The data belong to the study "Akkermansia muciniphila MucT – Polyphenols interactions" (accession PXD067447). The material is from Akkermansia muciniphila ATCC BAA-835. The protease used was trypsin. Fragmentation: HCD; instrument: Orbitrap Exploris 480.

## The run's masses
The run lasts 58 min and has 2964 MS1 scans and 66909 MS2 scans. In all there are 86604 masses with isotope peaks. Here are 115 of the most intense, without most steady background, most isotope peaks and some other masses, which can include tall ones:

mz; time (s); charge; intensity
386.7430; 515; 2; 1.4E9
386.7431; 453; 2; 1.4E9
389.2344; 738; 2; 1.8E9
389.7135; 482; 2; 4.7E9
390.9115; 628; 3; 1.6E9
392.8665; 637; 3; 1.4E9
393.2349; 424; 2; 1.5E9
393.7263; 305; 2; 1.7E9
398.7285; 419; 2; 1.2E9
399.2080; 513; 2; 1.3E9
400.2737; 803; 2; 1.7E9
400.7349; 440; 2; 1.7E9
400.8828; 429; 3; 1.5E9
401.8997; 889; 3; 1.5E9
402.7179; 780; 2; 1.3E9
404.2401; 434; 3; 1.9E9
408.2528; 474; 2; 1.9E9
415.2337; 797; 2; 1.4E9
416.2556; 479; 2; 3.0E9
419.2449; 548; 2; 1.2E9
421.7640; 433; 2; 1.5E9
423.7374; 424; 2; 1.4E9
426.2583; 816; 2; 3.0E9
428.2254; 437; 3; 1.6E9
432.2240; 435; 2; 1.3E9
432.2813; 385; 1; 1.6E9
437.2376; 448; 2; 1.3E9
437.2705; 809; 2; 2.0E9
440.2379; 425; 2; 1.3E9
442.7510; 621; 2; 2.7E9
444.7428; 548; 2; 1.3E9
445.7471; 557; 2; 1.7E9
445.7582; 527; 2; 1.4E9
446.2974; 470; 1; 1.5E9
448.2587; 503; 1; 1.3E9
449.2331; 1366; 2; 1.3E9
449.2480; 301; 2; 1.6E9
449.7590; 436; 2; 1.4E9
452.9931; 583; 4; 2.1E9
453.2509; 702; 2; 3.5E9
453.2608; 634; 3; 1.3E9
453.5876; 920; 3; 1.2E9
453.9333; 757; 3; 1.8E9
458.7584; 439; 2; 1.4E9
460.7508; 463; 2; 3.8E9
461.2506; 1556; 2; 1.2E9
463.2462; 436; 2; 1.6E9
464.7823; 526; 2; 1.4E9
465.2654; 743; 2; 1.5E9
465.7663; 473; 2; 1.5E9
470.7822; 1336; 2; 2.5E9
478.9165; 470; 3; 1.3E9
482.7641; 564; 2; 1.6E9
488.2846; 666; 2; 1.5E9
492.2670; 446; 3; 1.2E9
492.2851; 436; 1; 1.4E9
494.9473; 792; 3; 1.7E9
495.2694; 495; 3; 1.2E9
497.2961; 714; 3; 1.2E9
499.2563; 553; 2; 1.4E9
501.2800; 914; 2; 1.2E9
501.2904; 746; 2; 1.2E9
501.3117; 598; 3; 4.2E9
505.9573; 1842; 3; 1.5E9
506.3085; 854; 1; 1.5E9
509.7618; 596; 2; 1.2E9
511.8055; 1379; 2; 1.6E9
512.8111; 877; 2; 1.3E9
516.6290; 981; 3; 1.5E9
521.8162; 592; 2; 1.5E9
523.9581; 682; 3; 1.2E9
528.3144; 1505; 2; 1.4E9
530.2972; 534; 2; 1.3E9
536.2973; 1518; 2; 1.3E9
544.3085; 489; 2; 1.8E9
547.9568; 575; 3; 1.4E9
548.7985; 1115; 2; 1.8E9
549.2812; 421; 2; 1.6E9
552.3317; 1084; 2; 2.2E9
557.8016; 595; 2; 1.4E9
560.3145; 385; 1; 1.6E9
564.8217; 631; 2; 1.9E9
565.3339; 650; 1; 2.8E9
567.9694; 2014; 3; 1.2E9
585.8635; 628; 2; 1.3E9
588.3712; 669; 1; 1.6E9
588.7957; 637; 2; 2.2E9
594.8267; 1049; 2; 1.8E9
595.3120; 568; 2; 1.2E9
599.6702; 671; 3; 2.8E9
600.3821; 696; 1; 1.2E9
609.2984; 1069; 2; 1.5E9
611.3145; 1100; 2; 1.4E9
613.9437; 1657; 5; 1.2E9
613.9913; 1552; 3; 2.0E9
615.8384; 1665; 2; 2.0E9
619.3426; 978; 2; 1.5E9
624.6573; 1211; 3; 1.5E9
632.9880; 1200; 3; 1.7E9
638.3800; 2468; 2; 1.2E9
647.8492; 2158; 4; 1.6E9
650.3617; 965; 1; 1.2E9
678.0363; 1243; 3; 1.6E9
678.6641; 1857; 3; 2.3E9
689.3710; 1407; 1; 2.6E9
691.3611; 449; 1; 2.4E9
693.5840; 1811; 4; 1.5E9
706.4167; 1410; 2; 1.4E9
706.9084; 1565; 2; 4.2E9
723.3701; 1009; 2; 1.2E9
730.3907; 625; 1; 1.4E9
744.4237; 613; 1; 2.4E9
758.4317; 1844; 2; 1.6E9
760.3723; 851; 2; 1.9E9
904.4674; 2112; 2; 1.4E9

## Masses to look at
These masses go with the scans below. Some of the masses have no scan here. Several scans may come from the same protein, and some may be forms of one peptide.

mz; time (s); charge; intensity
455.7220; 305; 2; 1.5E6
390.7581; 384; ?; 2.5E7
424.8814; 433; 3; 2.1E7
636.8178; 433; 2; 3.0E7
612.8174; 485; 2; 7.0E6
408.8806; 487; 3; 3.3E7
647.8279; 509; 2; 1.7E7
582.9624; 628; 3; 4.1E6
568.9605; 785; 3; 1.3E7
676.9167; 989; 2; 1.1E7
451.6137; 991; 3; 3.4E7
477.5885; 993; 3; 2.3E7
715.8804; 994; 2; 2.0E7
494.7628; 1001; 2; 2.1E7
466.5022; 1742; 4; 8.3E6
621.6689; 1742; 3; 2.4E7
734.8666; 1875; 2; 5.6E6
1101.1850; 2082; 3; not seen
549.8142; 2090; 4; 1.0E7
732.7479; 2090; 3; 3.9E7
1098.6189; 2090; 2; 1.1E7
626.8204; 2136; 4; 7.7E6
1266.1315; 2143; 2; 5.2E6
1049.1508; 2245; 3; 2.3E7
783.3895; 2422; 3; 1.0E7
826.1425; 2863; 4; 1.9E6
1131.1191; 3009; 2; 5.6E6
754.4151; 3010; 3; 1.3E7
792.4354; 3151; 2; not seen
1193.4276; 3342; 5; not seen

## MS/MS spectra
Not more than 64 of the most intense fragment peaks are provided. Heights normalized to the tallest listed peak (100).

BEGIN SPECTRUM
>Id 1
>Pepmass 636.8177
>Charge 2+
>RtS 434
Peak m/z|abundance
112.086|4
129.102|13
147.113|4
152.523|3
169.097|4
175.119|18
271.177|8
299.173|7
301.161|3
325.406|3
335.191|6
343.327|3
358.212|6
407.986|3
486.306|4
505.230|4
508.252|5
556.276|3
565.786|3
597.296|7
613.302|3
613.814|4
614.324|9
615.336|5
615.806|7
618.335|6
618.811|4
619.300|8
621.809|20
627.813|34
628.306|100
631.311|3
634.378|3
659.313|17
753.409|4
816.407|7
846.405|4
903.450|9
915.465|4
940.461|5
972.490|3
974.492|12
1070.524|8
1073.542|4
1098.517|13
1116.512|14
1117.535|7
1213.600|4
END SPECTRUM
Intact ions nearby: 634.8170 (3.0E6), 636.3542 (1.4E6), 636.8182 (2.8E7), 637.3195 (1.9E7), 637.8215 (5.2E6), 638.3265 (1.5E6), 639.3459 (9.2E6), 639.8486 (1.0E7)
Annotation: y1 +R 175.119, y6 614.324, y10 972.490, y12 +SG 1116.512, b3 +RSG 301.161, b7 659.313, b10 +PPS 940.461, b12 +SA 1098.517, y6-NH3 597.296, b11-H2O^2+ 505.230, a7 631.311, a12 1070.524, prec-H2O^2+ 627.813, prec-NH3^2+ 628.306, immonium R-NH3 112.086
Top hit: RSGPSSSPPSSAR
Probability: 90%
From: Uncharacterized protein (Amuc_2141, B2UPS1)
Apparently also in the isolation window: AAGVASGSGEPNKK, charge 2, m/z 636.83; its peaks: y1 147.113, b4 299.173, y4 486.306, y9 903.450, y10 974.492

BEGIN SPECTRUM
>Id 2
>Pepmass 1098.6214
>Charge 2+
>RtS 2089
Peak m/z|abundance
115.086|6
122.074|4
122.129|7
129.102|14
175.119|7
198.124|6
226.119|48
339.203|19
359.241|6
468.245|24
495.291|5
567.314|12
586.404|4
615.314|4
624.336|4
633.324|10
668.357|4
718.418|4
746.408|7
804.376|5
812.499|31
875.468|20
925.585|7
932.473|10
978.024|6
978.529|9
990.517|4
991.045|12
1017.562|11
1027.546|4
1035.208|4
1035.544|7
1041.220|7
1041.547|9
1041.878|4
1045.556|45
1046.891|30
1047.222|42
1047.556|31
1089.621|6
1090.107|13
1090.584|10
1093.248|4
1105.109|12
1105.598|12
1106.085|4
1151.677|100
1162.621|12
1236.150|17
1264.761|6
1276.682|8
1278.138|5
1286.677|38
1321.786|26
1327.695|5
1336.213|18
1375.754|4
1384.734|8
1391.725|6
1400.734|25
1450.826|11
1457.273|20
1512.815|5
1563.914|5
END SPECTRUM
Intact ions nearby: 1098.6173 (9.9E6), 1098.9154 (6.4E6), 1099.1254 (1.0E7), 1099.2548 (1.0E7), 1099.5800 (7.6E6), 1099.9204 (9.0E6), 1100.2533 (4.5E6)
Annotation: y1 +R 175.119, y3 +AL 359.241, y5 +KV 586.404, y7 +PE 812.499, y8 +I 925.585, y10 +PE 1151.677, y11 +L 1264.761, y12 +G 1321.786, y13 +E 1450.826, y14 +L 1563.914, y17^2+ +FED 978.024, b5 633.324, b6 +L 746.408, b8 +EG 932.473, b9 +L 1045.556, b12 +PEI 1384.734, b5-H2O 615.314, b9-H2O 1027.546, a6 718.418, a9 1017.562, prec-H2O^2+ 1089.621, prec-NH3^2+ 1090.107, y17^2+ 13C 978.529
Top hit: KIFEDLEGLPEIPEKVALR
Probability: 99%
From: Secreted protein (Amuc_1767, B2UMM9)
Apparently also in the isolation window: GVPQIEVTFDIDANGILHVSAKDKGTGKEQK, charge 3, m/z 1098.92; its peaks: b5 495.291, b6 624.336, y9 990.517, y12 1276.682, y13 1375.754, y14 1512.815

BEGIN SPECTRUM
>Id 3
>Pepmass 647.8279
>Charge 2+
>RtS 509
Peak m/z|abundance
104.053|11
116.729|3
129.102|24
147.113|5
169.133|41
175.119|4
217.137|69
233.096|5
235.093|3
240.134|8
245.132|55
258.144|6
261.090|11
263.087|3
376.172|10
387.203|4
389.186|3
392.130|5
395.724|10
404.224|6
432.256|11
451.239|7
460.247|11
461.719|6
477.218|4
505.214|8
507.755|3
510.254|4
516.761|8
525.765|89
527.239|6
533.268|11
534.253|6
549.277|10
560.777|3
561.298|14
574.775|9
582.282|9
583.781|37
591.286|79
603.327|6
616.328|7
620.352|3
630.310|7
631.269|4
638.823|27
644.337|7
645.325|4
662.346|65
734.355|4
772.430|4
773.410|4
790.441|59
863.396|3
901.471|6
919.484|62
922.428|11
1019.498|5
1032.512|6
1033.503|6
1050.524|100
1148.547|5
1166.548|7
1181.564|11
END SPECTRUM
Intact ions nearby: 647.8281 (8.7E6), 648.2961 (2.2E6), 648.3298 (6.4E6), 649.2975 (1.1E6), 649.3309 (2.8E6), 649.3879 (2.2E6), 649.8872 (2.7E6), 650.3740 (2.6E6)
Annotation: y1 +K 147.113, y3 +RE 432.256, y4 +E 561.298, y5 +T 662.346, y6 +K 790.441, y6^2+ 395.724, y7 +E 919.484, y7^2+ 460.247, y8 +M 1050.524, y8^2+ 525.765, y9 +M 1181.564, y9^2+ 591.286, b2 +LM 245.132, b3 +M 376.172, b4 +E 505.214, b6 +KT 734.355, b7 +E 863.396, b8 +R 1019.498, b8^2+ 510.254, b9 +E 1148.547, b9^2+ 574.775, y1-H2O 129.102, y2-H2O 258.144, y5-H2O 644.337, y5-NH3 645.325, y6-H2O 772.430, y6-NH3 773.410, y7-H2O 901.471, y7-H2O^2+ 451.239, y8-H2O 1032.512, y8-NH3 1033.503, y8-H2O^2+ 516.761, y9-H2O^2+ 582.282, a2 217.137, a4 477.218, prec-H2O^2+ 638.823, internal ME-CO 233.096, internal MM-CO 235.093, internal ME 261.090, internal MM 263.087, internal MEK 389.186, internal MME 392.130, immonium M 104.053
Top hit: LMMEKTEREK
Probability: 99%
From: Uncharacterized protein (Amuc_2141, B2UPS1)

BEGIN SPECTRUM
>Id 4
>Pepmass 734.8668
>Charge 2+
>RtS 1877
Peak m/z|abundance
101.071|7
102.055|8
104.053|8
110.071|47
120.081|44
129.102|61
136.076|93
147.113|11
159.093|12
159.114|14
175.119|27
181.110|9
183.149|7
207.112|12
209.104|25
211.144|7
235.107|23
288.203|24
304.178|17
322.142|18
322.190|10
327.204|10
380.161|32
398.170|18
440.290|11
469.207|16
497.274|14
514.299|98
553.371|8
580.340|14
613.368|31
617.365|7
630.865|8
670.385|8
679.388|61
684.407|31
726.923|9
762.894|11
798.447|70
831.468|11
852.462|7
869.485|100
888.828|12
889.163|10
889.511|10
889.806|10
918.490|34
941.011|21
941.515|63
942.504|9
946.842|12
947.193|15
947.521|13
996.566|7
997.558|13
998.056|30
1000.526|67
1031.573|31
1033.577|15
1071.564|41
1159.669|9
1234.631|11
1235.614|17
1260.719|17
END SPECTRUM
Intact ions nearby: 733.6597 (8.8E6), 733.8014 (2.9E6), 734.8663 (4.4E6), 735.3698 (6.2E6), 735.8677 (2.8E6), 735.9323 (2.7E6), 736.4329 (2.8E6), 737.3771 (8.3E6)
Annotation: y1 +R 175.119, y2 +I 288.203, y4 +PE 514.299, y5 +V 613.368, y6 +A 684.407, y7 +N 798.447, y8 +A 869.485, y9 +M 1000.526, y10 +A 1071.564, y11 +Y 1234.631, b2 +FS 235.107, b3 +Y 398.170, b4 +A 469.207, y4-NH3 497.274, y8-NH3 852.462, b3-H2O 380.161, a2 207.112, internal SYA 322.142, immonium E 102.055, immonium M 104.053, immonium F 120.081, immonium Y 136.076
Top hit: FSYAMANAVPEIR
Probability: 99%
From: Cof-like hydrolase (Amuc_1549, B2ULI3)

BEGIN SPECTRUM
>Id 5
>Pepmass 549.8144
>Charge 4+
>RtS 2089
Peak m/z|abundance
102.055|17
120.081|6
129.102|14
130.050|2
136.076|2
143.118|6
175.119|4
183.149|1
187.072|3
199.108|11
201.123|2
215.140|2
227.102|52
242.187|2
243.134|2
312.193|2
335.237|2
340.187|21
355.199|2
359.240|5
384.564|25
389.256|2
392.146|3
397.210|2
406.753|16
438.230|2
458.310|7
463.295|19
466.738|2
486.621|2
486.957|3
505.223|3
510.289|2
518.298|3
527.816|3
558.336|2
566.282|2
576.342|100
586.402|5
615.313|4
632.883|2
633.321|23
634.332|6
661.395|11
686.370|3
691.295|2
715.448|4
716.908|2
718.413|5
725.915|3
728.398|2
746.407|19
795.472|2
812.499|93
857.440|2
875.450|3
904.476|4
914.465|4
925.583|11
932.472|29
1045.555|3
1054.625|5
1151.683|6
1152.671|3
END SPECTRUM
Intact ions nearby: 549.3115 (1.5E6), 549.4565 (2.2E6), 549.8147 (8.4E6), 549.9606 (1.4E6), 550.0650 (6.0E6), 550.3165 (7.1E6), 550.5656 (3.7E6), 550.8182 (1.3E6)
Same neutral mass as scan 2, in a different charge state and at about the same time. Shared peaks include scan 2's b8, b9, y1, y3, y5, y7, y8 and y10.
Annotation: y1 +R 175.119, y3 +AL 359.240, y4 +V 458.310, y5 +K 586.402, y6 +E 715.448, y7 +P 812.499, y7^2+ 406.753, y8 +I 925.583, y8^2+ 463.295, y9 +E 1054.625, y9^2+ 527.816, y10 +P 1151.683, y10^2+ 576.342, y10^3+ 384.564, y11^2+ +L 632.883, y12^2+ +G 661.395, y13^2+ +E 725.915, b2 +KI 242.187, b3 +F 389.256, b4 +E 518.298, b5 +D 633.321, b6 +L 746.407, b7 +E 875.450, b7^2+ 438.230, b8 +G 932.472, b8^2+ 466.738, b9 +L 1045.555, y7-NH3 795.472, y13-H2O^2+ 716.908, b5-H2O 615.313, b6-H2O 728.398, b7-H2O 857.440, b8-H2O 914.465, a6 718.413, a8 904.476, internal EG 187.072, internal PE-CO 199.108, internal LE-CO 215.140, internal PE 227.102, internal LE 243.134, internal LPE 340.187, internal PEK 355.199, internal FED 392.146, internal EGLP 397.210, internal PEIPE 566.282, immonium E 102.055, immonium F 120.081
Top hit: KIFEDLEGLPEIPEKVALR
Probability: 99%
From: Secreted protein (Amuc_1767, B2UMM9)

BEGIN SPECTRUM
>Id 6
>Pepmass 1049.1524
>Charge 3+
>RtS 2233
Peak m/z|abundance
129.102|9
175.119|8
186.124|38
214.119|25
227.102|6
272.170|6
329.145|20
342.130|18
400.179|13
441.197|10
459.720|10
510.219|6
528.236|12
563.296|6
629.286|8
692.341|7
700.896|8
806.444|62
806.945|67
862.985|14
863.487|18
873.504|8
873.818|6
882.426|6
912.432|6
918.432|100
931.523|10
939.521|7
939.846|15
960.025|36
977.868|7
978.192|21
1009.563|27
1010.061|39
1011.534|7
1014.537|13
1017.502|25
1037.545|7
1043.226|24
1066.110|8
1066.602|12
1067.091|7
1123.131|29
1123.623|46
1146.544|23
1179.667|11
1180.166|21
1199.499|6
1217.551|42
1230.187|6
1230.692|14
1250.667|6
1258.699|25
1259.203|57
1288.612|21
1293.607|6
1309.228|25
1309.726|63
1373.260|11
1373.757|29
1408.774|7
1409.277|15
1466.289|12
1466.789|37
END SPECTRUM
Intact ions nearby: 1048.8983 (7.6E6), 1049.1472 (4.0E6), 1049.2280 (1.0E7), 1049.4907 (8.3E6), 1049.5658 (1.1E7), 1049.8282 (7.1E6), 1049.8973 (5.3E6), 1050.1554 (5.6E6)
Annotation: y1 +R 175.119, y2 +P 272.170, y5 +YGA 563.296, y6 +E 692.341, y8 +PE 918.432, y8^2+ 459.720, y9 +V 1017.502, y10 +E 1146.544, y12 +AA 1288.612, b10-H2O 1199.499
Top hit: MKNYYDDSSLPEDVSLAAEVPEEYGAPR
Probability: 90%
From: Uncharacterized protein (Amuc_2141, B2UPS1)

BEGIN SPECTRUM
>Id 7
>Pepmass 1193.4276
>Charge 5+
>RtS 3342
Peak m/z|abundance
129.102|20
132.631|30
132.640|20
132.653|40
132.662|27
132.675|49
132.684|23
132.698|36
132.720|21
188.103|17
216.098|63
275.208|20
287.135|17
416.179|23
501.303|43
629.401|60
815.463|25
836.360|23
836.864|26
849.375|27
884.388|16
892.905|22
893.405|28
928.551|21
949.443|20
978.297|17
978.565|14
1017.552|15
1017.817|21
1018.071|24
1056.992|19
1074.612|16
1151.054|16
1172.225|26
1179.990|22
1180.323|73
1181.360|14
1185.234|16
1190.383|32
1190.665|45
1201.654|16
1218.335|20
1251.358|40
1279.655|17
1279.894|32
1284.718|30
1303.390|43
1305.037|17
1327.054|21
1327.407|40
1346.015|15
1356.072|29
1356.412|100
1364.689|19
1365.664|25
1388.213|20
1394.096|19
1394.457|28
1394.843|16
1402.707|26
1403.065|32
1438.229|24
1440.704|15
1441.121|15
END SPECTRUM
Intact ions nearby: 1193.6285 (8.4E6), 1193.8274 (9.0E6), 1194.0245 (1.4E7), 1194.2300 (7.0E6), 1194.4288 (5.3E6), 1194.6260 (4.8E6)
Annotation: none
Top hit: no peptide assigned

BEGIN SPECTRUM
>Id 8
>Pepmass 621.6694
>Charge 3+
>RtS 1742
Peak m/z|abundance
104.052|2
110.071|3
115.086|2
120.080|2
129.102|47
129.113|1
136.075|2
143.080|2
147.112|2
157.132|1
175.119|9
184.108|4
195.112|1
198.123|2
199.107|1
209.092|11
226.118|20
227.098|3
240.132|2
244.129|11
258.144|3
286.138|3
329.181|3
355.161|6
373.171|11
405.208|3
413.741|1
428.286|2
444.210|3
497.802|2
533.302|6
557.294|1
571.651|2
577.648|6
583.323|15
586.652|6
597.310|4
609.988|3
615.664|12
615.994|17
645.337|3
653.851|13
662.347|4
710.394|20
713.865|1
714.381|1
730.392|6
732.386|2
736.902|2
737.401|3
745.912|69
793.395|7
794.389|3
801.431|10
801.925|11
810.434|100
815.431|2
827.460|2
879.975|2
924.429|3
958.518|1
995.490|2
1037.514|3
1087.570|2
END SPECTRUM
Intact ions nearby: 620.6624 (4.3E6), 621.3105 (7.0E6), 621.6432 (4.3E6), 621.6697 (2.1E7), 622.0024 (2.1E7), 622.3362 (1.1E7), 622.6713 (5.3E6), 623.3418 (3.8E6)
Annotation: y1 +R 175.119, y3 +TE 405.208, y4 +K 533.302, y5 +E 662.347, y6 +M 793.395, y7 +M 924.429, y8 +L 1037.514, y9^2+ +R 597.310, y10^2+ +I 653.851, y11^2+ +L 710.394, y12^2+ +A 745.912, y13^2+ +E 810.434, y14^3+ +K 583.323, b2 +DK 244.129, b3 +E 373.171, b4 +A 444.210, b5 +L 557.294, b7^2+ +IR 413.741, y10-NH3^2+ 645.337, y12-H2O^2+ 736.902, y12-NH3^2+ 737.401, y13-H2O^2+ 801.431, y13-NH3^2+ 801.925, b2-H2O 226.118, b3-H2O 355.161, prec-H2O^3+ 615.664, prec-NH3^3+ 615.994, immonium M 104.052, immonium R 129.113
Top hit: DKEALIRLMMEKTER
Probability: 99%
From: Uncharacterized protein (Amuc_2141, B2UPS1)
Apparently also in the isolation window: SGIAIMTSGGDAAGMNPAIK, charge 3, m/z 621.31; its peaks: y1 147.112, b3 258.144, b4 329.181, y4 428.286, y7 730.392

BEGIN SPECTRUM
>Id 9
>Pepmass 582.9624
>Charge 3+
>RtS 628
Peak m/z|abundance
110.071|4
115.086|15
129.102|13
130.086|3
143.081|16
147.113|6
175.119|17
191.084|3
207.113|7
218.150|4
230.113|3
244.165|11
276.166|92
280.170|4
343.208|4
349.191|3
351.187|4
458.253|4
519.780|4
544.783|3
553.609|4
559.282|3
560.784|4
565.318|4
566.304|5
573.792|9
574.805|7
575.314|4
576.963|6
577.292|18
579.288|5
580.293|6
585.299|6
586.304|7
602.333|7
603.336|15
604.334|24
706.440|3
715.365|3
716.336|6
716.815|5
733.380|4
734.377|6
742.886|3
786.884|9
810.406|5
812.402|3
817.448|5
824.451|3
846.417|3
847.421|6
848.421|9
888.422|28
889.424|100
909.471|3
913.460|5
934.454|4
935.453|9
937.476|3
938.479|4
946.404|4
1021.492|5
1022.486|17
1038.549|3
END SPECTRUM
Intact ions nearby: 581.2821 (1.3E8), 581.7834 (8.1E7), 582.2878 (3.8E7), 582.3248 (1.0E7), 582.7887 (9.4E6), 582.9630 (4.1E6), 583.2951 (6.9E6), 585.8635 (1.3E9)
Annotation: none
Top hit: unknown

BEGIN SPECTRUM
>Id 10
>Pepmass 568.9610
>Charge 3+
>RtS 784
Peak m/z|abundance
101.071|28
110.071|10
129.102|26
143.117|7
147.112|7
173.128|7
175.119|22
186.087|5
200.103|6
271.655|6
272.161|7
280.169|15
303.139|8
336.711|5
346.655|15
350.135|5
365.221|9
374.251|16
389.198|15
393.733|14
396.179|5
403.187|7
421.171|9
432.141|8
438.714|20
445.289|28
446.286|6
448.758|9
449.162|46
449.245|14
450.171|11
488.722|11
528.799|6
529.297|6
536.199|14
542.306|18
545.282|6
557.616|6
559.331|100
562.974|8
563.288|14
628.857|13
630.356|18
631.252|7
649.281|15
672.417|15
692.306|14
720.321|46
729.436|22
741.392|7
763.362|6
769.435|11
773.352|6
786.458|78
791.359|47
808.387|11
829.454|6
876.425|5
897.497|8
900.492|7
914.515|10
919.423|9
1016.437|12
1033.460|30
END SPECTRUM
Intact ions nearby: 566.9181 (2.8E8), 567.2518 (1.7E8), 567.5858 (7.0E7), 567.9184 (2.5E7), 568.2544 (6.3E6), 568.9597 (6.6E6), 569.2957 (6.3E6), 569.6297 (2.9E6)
Annotation: none
Top hit: no confident match

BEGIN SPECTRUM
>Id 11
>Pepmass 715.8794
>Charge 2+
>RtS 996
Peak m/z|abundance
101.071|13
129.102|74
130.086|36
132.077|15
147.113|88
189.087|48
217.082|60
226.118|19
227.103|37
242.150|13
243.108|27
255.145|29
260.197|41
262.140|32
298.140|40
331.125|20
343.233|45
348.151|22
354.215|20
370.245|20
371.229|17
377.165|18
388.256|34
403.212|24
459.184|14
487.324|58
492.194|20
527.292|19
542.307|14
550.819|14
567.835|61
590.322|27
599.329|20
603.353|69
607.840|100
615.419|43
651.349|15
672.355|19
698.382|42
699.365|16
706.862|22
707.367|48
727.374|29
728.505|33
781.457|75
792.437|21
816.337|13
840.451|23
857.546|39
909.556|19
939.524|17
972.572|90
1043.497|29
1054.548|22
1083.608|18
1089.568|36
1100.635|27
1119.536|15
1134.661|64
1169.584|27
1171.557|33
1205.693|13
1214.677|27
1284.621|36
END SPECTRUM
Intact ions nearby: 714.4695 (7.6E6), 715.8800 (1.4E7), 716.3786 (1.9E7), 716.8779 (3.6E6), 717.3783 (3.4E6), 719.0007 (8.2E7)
Annotation: y1 +K 147.113, y2 +I 260.197, y3 +Q 388.256, y4 +V 487.324, y5 +K 615.419, y6 +L 728.505, y7 +E 857.546, y8 +D 972.572, y9 +Q 1100.635, y9^2+ 550.819, y10 +N 1214.677, y10^2+ 607.840, y11^2+ +E 672.355, b2 +SE 217.082, b3 +N 331.125, b4 +Q 459.184, b7 +DEL 816.337, b9 +KV 1043.497, b10 +Q 1171.557, y1-H2O 129.102, y1-NH3 130.086, y3-H2O 370.245, y3-NH3 371.229, y9-NH3 1083.608, y9-NH3^2+ 542.307, y10-NH3^2+ 599.329, a2 189.087, prec-NH3^2+ 707.367, internal QI 242.150, internal NQ 243.108, immonium Q 101.071
Top hit: SENQDELKVQIK
Probability: 99%
From: Uncharacterized protein (Amuc_2141, B2UPS1)
Apparently also in the isolation window: GRVVDAEIVDDDK, charge 2, m/z 715.86; its peaks: y2 262.140, y3 377.165, y4 492.194, b5 527.292, b7 727.374, b8 840.451, b9 939.524, b10 1054.548, b11 1169.584

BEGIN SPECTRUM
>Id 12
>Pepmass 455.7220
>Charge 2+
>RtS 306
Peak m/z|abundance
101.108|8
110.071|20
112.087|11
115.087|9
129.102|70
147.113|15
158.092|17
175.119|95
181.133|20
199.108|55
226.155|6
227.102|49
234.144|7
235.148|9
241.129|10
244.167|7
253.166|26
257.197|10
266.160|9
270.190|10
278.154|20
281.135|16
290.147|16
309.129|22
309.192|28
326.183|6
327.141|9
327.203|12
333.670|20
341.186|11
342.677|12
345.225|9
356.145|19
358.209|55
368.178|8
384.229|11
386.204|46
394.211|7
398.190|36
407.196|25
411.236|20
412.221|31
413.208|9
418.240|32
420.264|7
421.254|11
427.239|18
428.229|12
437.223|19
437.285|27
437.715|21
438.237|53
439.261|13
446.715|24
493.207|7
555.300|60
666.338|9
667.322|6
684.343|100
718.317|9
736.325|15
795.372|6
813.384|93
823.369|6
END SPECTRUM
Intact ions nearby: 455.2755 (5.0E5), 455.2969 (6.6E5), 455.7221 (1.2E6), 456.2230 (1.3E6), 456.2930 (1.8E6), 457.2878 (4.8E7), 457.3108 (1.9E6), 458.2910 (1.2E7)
Annotation: none
Top hit: no reliable match

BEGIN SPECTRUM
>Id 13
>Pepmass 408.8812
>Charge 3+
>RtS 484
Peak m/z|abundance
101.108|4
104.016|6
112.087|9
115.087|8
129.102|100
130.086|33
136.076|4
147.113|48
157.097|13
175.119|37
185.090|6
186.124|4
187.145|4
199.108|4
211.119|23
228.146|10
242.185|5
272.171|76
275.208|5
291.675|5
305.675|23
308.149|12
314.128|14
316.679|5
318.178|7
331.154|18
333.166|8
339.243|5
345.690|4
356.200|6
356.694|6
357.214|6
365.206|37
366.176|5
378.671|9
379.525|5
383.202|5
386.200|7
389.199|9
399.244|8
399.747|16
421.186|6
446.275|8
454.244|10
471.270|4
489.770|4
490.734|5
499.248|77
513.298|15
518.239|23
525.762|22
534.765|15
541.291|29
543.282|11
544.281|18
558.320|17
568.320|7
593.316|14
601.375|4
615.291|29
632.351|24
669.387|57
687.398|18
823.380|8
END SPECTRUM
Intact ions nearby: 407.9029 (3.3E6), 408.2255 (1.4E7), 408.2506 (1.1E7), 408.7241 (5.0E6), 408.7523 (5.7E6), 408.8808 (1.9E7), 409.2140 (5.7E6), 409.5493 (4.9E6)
Annotation: y1 +R 175.119, y3 +MD 421.186, y4 +P 518.239, y5 +P 615.291, y5^2+ 308.149, y6^2+ +R 386.200, y8^2+ +PE 499.248, y8^3+ 333.166, b2 +AR 228.146, b4 +PE 454.244, b5^2+ +R 305.675, b9^2+ 525.762, y8-NH3^2+ 490.734, b2-NH3 211.119, b5-NH3 593.316, b6-NH3^2+ 345.690, internal RPE 383.202, immonium R-NH3 112.087
Top hit: ARPERPPMDR
Probability: 99%
From: Secreted protein (Amuc_1767, B2UMM9)

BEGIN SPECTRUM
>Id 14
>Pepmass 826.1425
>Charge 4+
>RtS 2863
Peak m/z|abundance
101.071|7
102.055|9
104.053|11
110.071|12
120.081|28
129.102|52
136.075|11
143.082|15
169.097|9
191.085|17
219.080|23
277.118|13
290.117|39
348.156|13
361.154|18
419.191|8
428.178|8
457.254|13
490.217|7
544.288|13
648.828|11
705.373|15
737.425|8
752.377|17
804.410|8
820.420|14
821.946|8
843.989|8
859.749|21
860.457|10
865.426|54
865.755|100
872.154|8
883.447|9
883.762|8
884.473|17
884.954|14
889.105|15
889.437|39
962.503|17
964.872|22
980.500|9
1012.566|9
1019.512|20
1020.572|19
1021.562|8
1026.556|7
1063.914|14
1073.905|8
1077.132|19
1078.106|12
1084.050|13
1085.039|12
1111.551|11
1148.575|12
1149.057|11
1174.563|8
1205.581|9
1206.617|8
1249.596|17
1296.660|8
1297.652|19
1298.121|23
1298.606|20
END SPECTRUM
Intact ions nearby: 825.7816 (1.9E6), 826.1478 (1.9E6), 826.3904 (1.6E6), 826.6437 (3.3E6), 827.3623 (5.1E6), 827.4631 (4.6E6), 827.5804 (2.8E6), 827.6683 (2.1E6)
Annotation: y4 457.254, y5 +S 544.288, y7 +AH 752.377, y9 +LD 980.500, y10 +M 1111.551, y12 +GK 1296.660, y12^2+ 648.828, y13^2+ +L 705.373, y16^2+ +MQV 884.473, y18^2+ +GV 962.503, y19^2+ +N 1019.512, y20^2+ +E 1084.050, y21^2+ +E 1148.575, y22^2+ +N 1205.581, y24^2+ +PS 1297.652, y24^3+ 865.426, y25^3+ +A 889.105, b2 +SM 219.080, b3 +A 290.117, b4 +A 361.154, b5-H2O 490.217, a2 191.085, internal AFE 348.156, internal PSNE 428.178, immonium Q 101.071, immonium E 102.055, immonium M 104.053, immonium H 110.071, immonium F 120.081, y24^3+ 13C 865.755, y25^3+ 13C 889.437
Top hit: SMAAFEAPSNEENGVMQVLGKMLDAHSPQGR
Probability: 99%
From: Cof-like hydrolase (Amuc_1549, B2ULI3)

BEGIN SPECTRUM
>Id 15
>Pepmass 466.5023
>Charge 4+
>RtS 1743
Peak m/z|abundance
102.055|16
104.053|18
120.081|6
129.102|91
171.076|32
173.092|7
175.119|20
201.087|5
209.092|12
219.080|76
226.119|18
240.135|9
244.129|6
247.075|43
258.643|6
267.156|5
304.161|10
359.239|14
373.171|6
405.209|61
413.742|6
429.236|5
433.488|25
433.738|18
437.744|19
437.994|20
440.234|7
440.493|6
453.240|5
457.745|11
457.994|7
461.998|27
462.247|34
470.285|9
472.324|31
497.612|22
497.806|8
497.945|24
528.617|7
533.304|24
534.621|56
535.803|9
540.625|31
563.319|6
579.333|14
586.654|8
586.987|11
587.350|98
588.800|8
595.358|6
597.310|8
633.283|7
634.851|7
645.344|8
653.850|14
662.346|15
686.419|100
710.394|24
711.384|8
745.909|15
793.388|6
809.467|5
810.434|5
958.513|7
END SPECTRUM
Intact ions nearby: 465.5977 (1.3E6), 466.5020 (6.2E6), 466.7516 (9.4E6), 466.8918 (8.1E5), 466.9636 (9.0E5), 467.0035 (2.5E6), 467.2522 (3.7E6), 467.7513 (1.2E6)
Same neutral mass as scan 8, at another charge and at about the same time. Shared peaks include that scan's y4, y5, y6, y9^2+, y10^2+, y11^2+, y12^2+ and y13^2+.
Annotation: y1 +R 175.119, y2 +E 304.161, y3 +T 405.209, y4 +K 533.304, y4^2+ 267.156, y5 +E 662.346, y6 +M 793.388, y9^2+ +RLM 597.310, y10^2+ +I 653.850, y11^2+ +L 710.394, y12^2+ +A 745.909, y12^3+ 497.612, y13^2+ +E 810.434, y13^3+ 540.625, y14^4+ +K 437.744, b2 +DK 244.129, b3 +E 373.171, b7^2+ 413.742, b8^2+ +L 470.285, b9^2+ +M 535.803, y4-NH3^2+ 258.643, y9-NH3^2+ 588.800, y10-NH3^2+ 645.344, b2-H2O 226.119, prec-H2O^4+ 461.998, prec-NH3^4+ 462.247, immonium E 102.055, immonium M 104.053, y14^4+ 13C 437.994, y12^3+ 13C 497.945
Top hit: DKEALIRLMMEKTER
Probability: 99%
From: Uncharacterized protein (Amuc_2141, B2UPS1)

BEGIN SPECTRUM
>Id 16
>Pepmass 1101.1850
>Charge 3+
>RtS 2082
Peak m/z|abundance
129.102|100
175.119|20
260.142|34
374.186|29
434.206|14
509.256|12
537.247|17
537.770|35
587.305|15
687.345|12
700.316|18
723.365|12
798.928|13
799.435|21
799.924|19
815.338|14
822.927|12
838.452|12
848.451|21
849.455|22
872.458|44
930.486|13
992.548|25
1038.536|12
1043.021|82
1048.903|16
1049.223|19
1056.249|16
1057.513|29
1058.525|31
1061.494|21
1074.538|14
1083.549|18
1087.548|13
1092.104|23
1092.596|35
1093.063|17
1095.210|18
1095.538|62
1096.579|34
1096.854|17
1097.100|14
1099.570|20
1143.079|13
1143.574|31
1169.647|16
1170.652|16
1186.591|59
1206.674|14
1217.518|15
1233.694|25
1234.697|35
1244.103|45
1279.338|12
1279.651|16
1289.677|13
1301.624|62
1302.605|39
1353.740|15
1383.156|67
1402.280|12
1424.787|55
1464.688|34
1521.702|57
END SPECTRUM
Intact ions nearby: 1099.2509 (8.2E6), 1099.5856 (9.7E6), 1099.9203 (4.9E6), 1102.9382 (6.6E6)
Compared with scan 6, this peptide measures about 156.10 Da heavier. Shared peaks include scan 6's y1. Moved by the same mass, divided by the ion's charge: scan 6's y6 to 848.451 (y7 here), y8 to 1074.538 (y9 here), y8^2+ to 537.770 (y9^2+ here).
Annotation: y1 +R 175.119, y7 848.451, y9 +PE 1074.538, y9^2+ 537.770, y10^2+ +V 587.305, y12^2+ +AE 687.345, y15^2+ +SLA 822.927, y16^2+ +V 872.458, y19^2+ +PED 1043.021, y20^2+ +L 1099.570, y21^2+ +S 1143.079, y22^2+ +S 1186.591, y23^2+ +D 1244.103, y24^2+ +D 1301.624, y25^2+ +Y 1383.156, y26^2+ +Y 1464.688, y27^2+ +N 1521.702, b2 +MK 260.142, b3 +N 374.186, b4 +Y 537.247, b5 +Y 700.316, b6 +D 815.338, b10 1217.518, y9-NH3 1057.513, a4 509.256, y7 13C 849.455, y9-NH3 13C 1058.525, y21^2+ 13C 1143.574
Top hit: MKNYYDDSSLPEDVSLAAEVPEEYGAPRR
Probability: 99%
From: Uncharacterized protein (Amuc_2141, B2UPS1)

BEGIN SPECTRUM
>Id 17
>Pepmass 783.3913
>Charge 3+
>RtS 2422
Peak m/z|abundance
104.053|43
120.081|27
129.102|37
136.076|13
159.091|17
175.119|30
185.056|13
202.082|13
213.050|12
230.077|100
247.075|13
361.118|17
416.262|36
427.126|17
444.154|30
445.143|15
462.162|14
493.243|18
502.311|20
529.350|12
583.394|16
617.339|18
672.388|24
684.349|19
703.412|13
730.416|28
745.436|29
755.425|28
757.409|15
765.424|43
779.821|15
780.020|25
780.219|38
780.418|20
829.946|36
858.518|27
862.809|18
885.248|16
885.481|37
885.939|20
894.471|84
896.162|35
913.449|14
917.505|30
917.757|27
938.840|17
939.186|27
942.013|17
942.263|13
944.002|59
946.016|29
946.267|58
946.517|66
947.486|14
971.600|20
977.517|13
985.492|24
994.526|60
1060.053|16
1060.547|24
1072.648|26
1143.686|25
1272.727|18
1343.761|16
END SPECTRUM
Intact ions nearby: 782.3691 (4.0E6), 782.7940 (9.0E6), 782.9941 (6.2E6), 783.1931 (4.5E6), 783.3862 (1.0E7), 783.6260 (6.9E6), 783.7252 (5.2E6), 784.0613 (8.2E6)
Annotation: y1 +R 175.119, y4 +AQK 502.311, y5 +D 617.339, y6 +K 745.436, y7 +I 858.518, y8 +L 971.600, y9 +T 1072.648, y10 +A 1143.686, y11 +E 1272.727, y12 +A 1343.761, y12^2+ 672.388, y13^2+ +W 765.424, y14^2+ +E 829.946, y15^2+ +E 894.471, y16^2+ +V 944.002, y17^2+ +T 994.526, y18^2+ +M 1060.053, b2 +DN 230.077, b3 +M 361.118, b4 +T 462.162, b2-NH3 213.050, b4-H2O 444.154, b4-NH3 445.143, a2 202.082, immonium M 104.053, immonium W 159.091, y18^2+ 13C 1060.547
Top hit: DNMTVEEWAEATLIKDAQKR
Probability: 99%
From: Uncharacterized protein (Amuc_2141, B2UPS1)

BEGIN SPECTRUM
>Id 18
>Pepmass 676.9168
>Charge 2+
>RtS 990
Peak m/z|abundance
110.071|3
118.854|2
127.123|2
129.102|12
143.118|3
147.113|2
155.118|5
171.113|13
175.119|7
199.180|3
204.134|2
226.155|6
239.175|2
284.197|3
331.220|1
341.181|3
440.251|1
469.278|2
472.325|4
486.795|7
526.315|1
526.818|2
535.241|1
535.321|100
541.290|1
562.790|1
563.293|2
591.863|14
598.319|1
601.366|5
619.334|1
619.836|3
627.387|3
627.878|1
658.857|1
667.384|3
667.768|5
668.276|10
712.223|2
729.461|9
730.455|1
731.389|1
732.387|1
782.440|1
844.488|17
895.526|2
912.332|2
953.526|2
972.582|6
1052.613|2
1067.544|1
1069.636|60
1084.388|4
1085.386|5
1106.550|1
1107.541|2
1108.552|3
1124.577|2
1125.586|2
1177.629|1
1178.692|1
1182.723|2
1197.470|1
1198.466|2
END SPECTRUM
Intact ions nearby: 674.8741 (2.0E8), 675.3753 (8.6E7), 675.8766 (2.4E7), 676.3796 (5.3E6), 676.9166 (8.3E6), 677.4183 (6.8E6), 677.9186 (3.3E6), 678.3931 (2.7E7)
Annotation: y1 +R 175.119, y4 +ALI 472.325, y5 +E 601.366, y6 +K 729.461, y7 +D 844.488, y8 +K 972.582, y8^2+ 486.795, y9 +P 1069.636, y9^2+ 535.321, y10 +I 1182.723, y10^2+ 591.863, y11^2+ +A 627.387, b2 +VA 171.113, b3 +I 284.197, y9-NH3 1052.613, y9-H2O^2+ 526.315, a2 143.118, internal PK 226.155, internal PKD 341.181, internal PKDK 469.278, internal PKDKE 598.319
Top hit: VAIPKDKEALIR
Probability: 99%
From: Uncharacterized protein (Amuc_2141, B2UPS1)

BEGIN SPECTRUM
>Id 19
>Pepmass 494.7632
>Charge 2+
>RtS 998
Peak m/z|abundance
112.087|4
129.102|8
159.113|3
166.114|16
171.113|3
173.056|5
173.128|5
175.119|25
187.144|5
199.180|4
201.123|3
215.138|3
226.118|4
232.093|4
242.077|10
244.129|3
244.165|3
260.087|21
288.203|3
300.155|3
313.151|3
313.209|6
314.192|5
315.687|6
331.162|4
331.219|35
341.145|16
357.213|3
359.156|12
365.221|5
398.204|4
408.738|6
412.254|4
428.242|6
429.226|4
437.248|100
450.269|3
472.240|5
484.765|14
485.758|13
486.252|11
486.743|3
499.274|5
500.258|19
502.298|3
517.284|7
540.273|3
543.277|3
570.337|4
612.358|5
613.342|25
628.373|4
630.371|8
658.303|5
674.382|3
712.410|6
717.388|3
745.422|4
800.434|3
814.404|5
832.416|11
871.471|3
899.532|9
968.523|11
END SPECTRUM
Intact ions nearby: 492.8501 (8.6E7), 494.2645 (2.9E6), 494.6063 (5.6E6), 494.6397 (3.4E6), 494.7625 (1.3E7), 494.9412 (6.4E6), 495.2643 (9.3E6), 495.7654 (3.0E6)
Annotation: none
Top hit: no confident match

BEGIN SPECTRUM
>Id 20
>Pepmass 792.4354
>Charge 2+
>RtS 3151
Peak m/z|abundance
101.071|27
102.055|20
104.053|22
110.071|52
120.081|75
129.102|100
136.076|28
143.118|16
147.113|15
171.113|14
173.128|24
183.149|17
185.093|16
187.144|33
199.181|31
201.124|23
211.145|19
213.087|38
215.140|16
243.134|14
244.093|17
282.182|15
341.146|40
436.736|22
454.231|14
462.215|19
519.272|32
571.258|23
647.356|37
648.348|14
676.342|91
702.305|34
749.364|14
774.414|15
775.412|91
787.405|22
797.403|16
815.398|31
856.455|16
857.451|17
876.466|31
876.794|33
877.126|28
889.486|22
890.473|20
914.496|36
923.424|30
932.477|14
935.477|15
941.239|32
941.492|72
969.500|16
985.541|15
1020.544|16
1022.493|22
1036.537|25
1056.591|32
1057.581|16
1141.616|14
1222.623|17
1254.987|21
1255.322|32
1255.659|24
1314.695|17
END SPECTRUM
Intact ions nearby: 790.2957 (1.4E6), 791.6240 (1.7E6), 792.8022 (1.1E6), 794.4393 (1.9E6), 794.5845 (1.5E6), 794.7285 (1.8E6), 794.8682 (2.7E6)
Annotation: none
Top hit: unassigned

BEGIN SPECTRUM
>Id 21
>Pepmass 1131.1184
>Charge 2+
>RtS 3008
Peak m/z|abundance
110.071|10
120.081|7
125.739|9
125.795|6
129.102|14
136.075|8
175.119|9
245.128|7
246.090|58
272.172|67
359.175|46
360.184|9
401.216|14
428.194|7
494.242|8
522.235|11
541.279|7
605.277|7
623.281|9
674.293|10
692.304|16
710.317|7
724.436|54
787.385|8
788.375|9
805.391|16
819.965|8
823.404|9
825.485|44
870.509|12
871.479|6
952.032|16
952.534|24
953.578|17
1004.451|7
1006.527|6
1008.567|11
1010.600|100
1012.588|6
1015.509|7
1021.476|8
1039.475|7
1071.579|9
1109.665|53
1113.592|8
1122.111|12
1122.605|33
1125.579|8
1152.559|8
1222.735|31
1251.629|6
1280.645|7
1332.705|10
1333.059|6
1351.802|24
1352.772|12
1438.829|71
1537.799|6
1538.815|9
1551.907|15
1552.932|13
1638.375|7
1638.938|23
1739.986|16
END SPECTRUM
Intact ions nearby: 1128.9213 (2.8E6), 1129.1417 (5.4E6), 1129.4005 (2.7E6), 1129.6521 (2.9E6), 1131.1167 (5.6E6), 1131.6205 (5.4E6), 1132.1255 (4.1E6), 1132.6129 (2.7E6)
Annotation: y1 +R 175.119, y2 +P 272.172, y3 +E 401.216, y6 +PLL 724.436, y7 +T 825.485, y8 +K 953.578, y9 +G 1010.600, y10 +V 1109.665, y11 +L 1222.735, y12 +E 1351.802, y13 +S 1438.829, y14 +I 1551.907, y15 +S 1638.938, y15^2+ 819.965, y16 +T 1739.986, y16^2+ 870.509, y17^2+ +Y 952.032, y18^2+ +I 1008.567, b2 +MN 246.090, b3 +I 359.175, b4 +Y 522.235, b5 +T 623.281, b6 +S 710.317, b7 +I 823.404, b9 +SE 1039.475, b10 +L 1152.559, b11 +V 1251.629, b14 +GKT 1537.799, b5-H2O 605.277, b6-H2O 692.304, b7-H2O 805.391, b9-H2O 1021.476, a4 494.242, prec-H2O^2+ 1122.111, prec-NH3^2+ 1122.605, immonium Y 136.075, y17^2+ 13C 952.534, b14 13C 1538.815
Top hit: MNIYTSISELVGKTPLLEPR
Probability: 99%
From: cysteine synthase (Amuc_1301, B2URP0)

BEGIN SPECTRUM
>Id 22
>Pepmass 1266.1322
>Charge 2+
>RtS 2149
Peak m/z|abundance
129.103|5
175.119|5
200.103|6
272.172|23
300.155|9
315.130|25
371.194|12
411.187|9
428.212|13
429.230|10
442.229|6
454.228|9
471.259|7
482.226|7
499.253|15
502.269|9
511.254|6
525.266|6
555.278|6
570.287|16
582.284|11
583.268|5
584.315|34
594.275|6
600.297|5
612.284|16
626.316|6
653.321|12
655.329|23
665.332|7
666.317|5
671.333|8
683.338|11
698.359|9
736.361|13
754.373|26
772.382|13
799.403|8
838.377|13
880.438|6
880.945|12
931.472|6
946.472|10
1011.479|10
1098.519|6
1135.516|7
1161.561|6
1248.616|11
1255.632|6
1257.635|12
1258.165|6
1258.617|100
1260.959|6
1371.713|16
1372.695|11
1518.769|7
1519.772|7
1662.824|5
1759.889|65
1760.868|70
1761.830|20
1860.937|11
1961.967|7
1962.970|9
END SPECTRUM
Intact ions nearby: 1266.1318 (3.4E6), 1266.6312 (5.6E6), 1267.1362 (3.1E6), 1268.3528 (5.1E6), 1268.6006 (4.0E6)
Annotation: y1 +R 175.119, y2 +P 272.172, y5 +PTN 584.315, y6 +N 698.359, y7 +T 799.403, y8 +F 946.472, y10 +SQ 1161.561, y11 +P 1258.617, y12 +I 1371.713, y13 +F 1518.769, y15 +GS 1662.824, y16 +P 1759.889, y16^2+ 880.438, y17 +T 1860.937, y18 +T 1961.967, b2 +AQ 200.103, b3 +D 315.130, b4 +L 428.212, b5 +A 499.253, b6 +A 570.287, b7 +T 671.333, b8 +T 772.382, b4-NH3 411.187, b5-NH3 482.226, b7-H2O 653.321, b8-H2O 754.373, b13-H2O 1255.632, a5 471.259, internal DLA 300.155, internal DLAA 371.194, internal PGSFI 502.269, y16^2+ 13C 880.945, y13 13C 1519.772, y18 13C 1962.970
Top hit: AQDLAATTPGSFIPSQFTNPTNPR
Probability: 99%
From: cysteine synthase (Amuc_1301, B2URP0)

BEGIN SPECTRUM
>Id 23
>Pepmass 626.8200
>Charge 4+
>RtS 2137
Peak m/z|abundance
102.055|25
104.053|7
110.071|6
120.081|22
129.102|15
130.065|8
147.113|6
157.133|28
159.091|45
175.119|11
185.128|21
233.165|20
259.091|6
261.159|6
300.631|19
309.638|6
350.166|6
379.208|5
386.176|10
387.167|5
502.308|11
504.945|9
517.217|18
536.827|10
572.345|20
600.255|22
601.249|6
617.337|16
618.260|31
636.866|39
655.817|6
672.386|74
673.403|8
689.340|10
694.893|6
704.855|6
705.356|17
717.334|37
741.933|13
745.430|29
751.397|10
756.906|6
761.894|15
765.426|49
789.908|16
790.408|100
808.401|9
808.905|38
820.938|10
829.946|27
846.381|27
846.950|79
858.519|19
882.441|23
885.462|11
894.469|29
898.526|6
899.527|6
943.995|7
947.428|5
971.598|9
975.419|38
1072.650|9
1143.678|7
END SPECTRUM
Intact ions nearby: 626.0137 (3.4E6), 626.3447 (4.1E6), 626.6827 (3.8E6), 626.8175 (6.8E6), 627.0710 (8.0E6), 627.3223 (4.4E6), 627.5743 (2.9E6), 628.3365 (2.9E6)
Against scan 17, this peptide measures about 156.10 Da heavier. The peaks in common include scan 17's y8, y9, y10, y12^2+, y13^2+, y14^2+, y15^2+ and y16^2+. Shifted by that mass: that scan's b2 to 386.176 (b3 here), b3 to 517.217 (b4 here), b4 to 618.260 (b5 here).
Annotation: y1 +R 175.119, y4 +AQK 502.308, y5 +D 617.337, y6 +K 745.430, y7 +I 858.519, y8 +L 971.598, y9 +T 1072.650, y9^2+ 536.827, y10 +A 1143.678, y10^2+ 572.345, y11^2+ +E 636.866, y12^2+ +A 672.386, y13^2+ +W 765.426, y14^2+ +E 829.946, y15^2+ +E 894.469, y16^2+ +V 943.995, b3 +RDN 386.176, b4 +M 517.217, b5 +T 618.260, b5^2+ 309.638, b6 +V 717.334, b7 +E 846.381, b8 +E 975.419, y13-NH3^2+ 756.906, y14-H2O^2+ 820.938, y15-H2O^2+ 885.462, b5-H2O 600.255, b5-H2O^2+ 300.631, b6-H2O^2+ 350.166, a6 689.340, a8 947.428, internal EE 259.091, internal EWA 387.167, immonium E 102.055, immonium M 104.053, immonium W 159.091
Top hit: RDNMTVEEWAEATLIKDAQKR
Probability: 99%
From: Uncharacterized protein (Amuc_2141, B2UPS1)

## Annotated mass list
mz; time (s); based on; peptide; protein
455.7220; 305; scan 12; not assigned; -
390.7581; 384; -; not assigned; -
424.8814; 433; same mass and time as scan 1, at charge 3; RSGPSSSPPSSAR; Uncharacterized protein (B2UPS1)
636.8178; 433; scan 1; RSGPSSSPPSSAR; Uncharacterized protein (B2UPS1)
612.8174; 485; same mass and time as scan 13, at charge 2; ARPERPPMDR; Secreted protein (B2UMM9)
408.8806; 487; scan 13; ARPERPPMDR; Secreted protein (B2UMM9)
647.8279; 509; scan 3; LMMEKTEREK; Uncharacterized protein (B2UPS1)
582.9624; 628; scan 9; not assigned; -
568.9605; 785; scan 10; not assigned; -
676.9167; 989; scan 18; VAIPKDKEALIR; Uncharacterized protein (B2UPS1)
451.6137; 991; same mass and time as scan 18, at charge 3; VAIPKDKEALIR; Uncharacterized protein (B2UPS1)
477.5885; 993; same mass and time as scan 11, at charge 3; SENQDELKVQIK; Uncharacterized protein (B2UPS1)
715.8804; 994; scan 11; SENQDELKVQIK; Uncharacterized protein (B2UPS1)
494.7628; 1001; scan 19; not assigned; -
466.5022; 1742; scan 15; DKEALIRLMMEKTER; Uncharacterized protein (B2UPS1)
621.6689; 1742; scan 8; DKEALIRLMMEKTER; Uncharacterized protein (B2UPS1)
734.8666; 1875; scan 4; FSYAMANAVPEIR; Cof-like hydrolase (B2ULI3)
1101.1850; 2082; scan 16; MKNYYDDSSLPEDVSLAAEVPEEYGAPRR; Uncharacterized protein (B2UPS1)
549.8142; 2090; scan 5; KIFEDLEGLPEIPEKVALR; Secreted protein (B2UMM9)
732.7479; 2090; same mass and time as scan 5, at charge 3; KIFEDLEGLPEIPEKVALR; Secreted protein (B2UMM9)
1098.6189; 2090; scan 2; KIFEDLEGLPEIPEKVALR; Secreted protein (B2UMM9)
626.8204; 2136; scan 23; RDNMTVEEWAEATLIKDAQKR; Uncharacterized protein (B2UPS1)
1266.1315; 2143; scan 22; AQDLAATTPGSFIPSQFTNPTNPR; cysteine synthase (B2URP0)
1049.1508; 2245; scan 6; MKNYYDDSSLPEDVSLAAEVPEEYGAPR; Uncharacterized protein (B2UPS1)
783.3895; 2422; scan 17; DNMTVEEWAEATLIKDAQKR; Uncharacterized protein (B2UPS1)
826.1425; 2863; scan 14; SMAAFEAPSNEENGVMQVLGKMLDAHSPQGR; Cof-like hydrolase (B2ULI3)
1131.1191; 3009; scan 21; MNIYTSISELVGKTPLLEPR; cysteine synthase (B2URP0)
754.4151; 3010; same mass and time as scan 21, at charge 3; MNIYTSISELVGKTPLLEPR; cysteine synthase (B2URP0)
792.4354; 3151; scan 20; not assigned; -
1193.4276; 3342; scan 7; not assigned; -

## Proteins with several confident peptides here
- Scans 1, 3, 6, 8, 11, 15, 16, 17, 18 and 23: 9 peptides of Uncharacterized protein (Amuc_2141, B2UPS1). These scans cover residues 2-13, 44-65 and 96-157 of its 162 residues.
- Scans 2, 5 and 13: 2 peptides of Secreted protein (Amuc_1767, B2UMM9). These scans cover residues 75-103 of its 296 residues.
- Scans 4 and 14: 2 peptides of Cof-like hydrolase (Amuc_1549, B2ULI3). These scans cover residues 227-270 of its 279 residues.
- Scans 21 and 22: 2 peptides of cysteine synthase (Amuc_1301, B2URP0). These scans cover residues 1-20 and 131-154 of its 309 residues.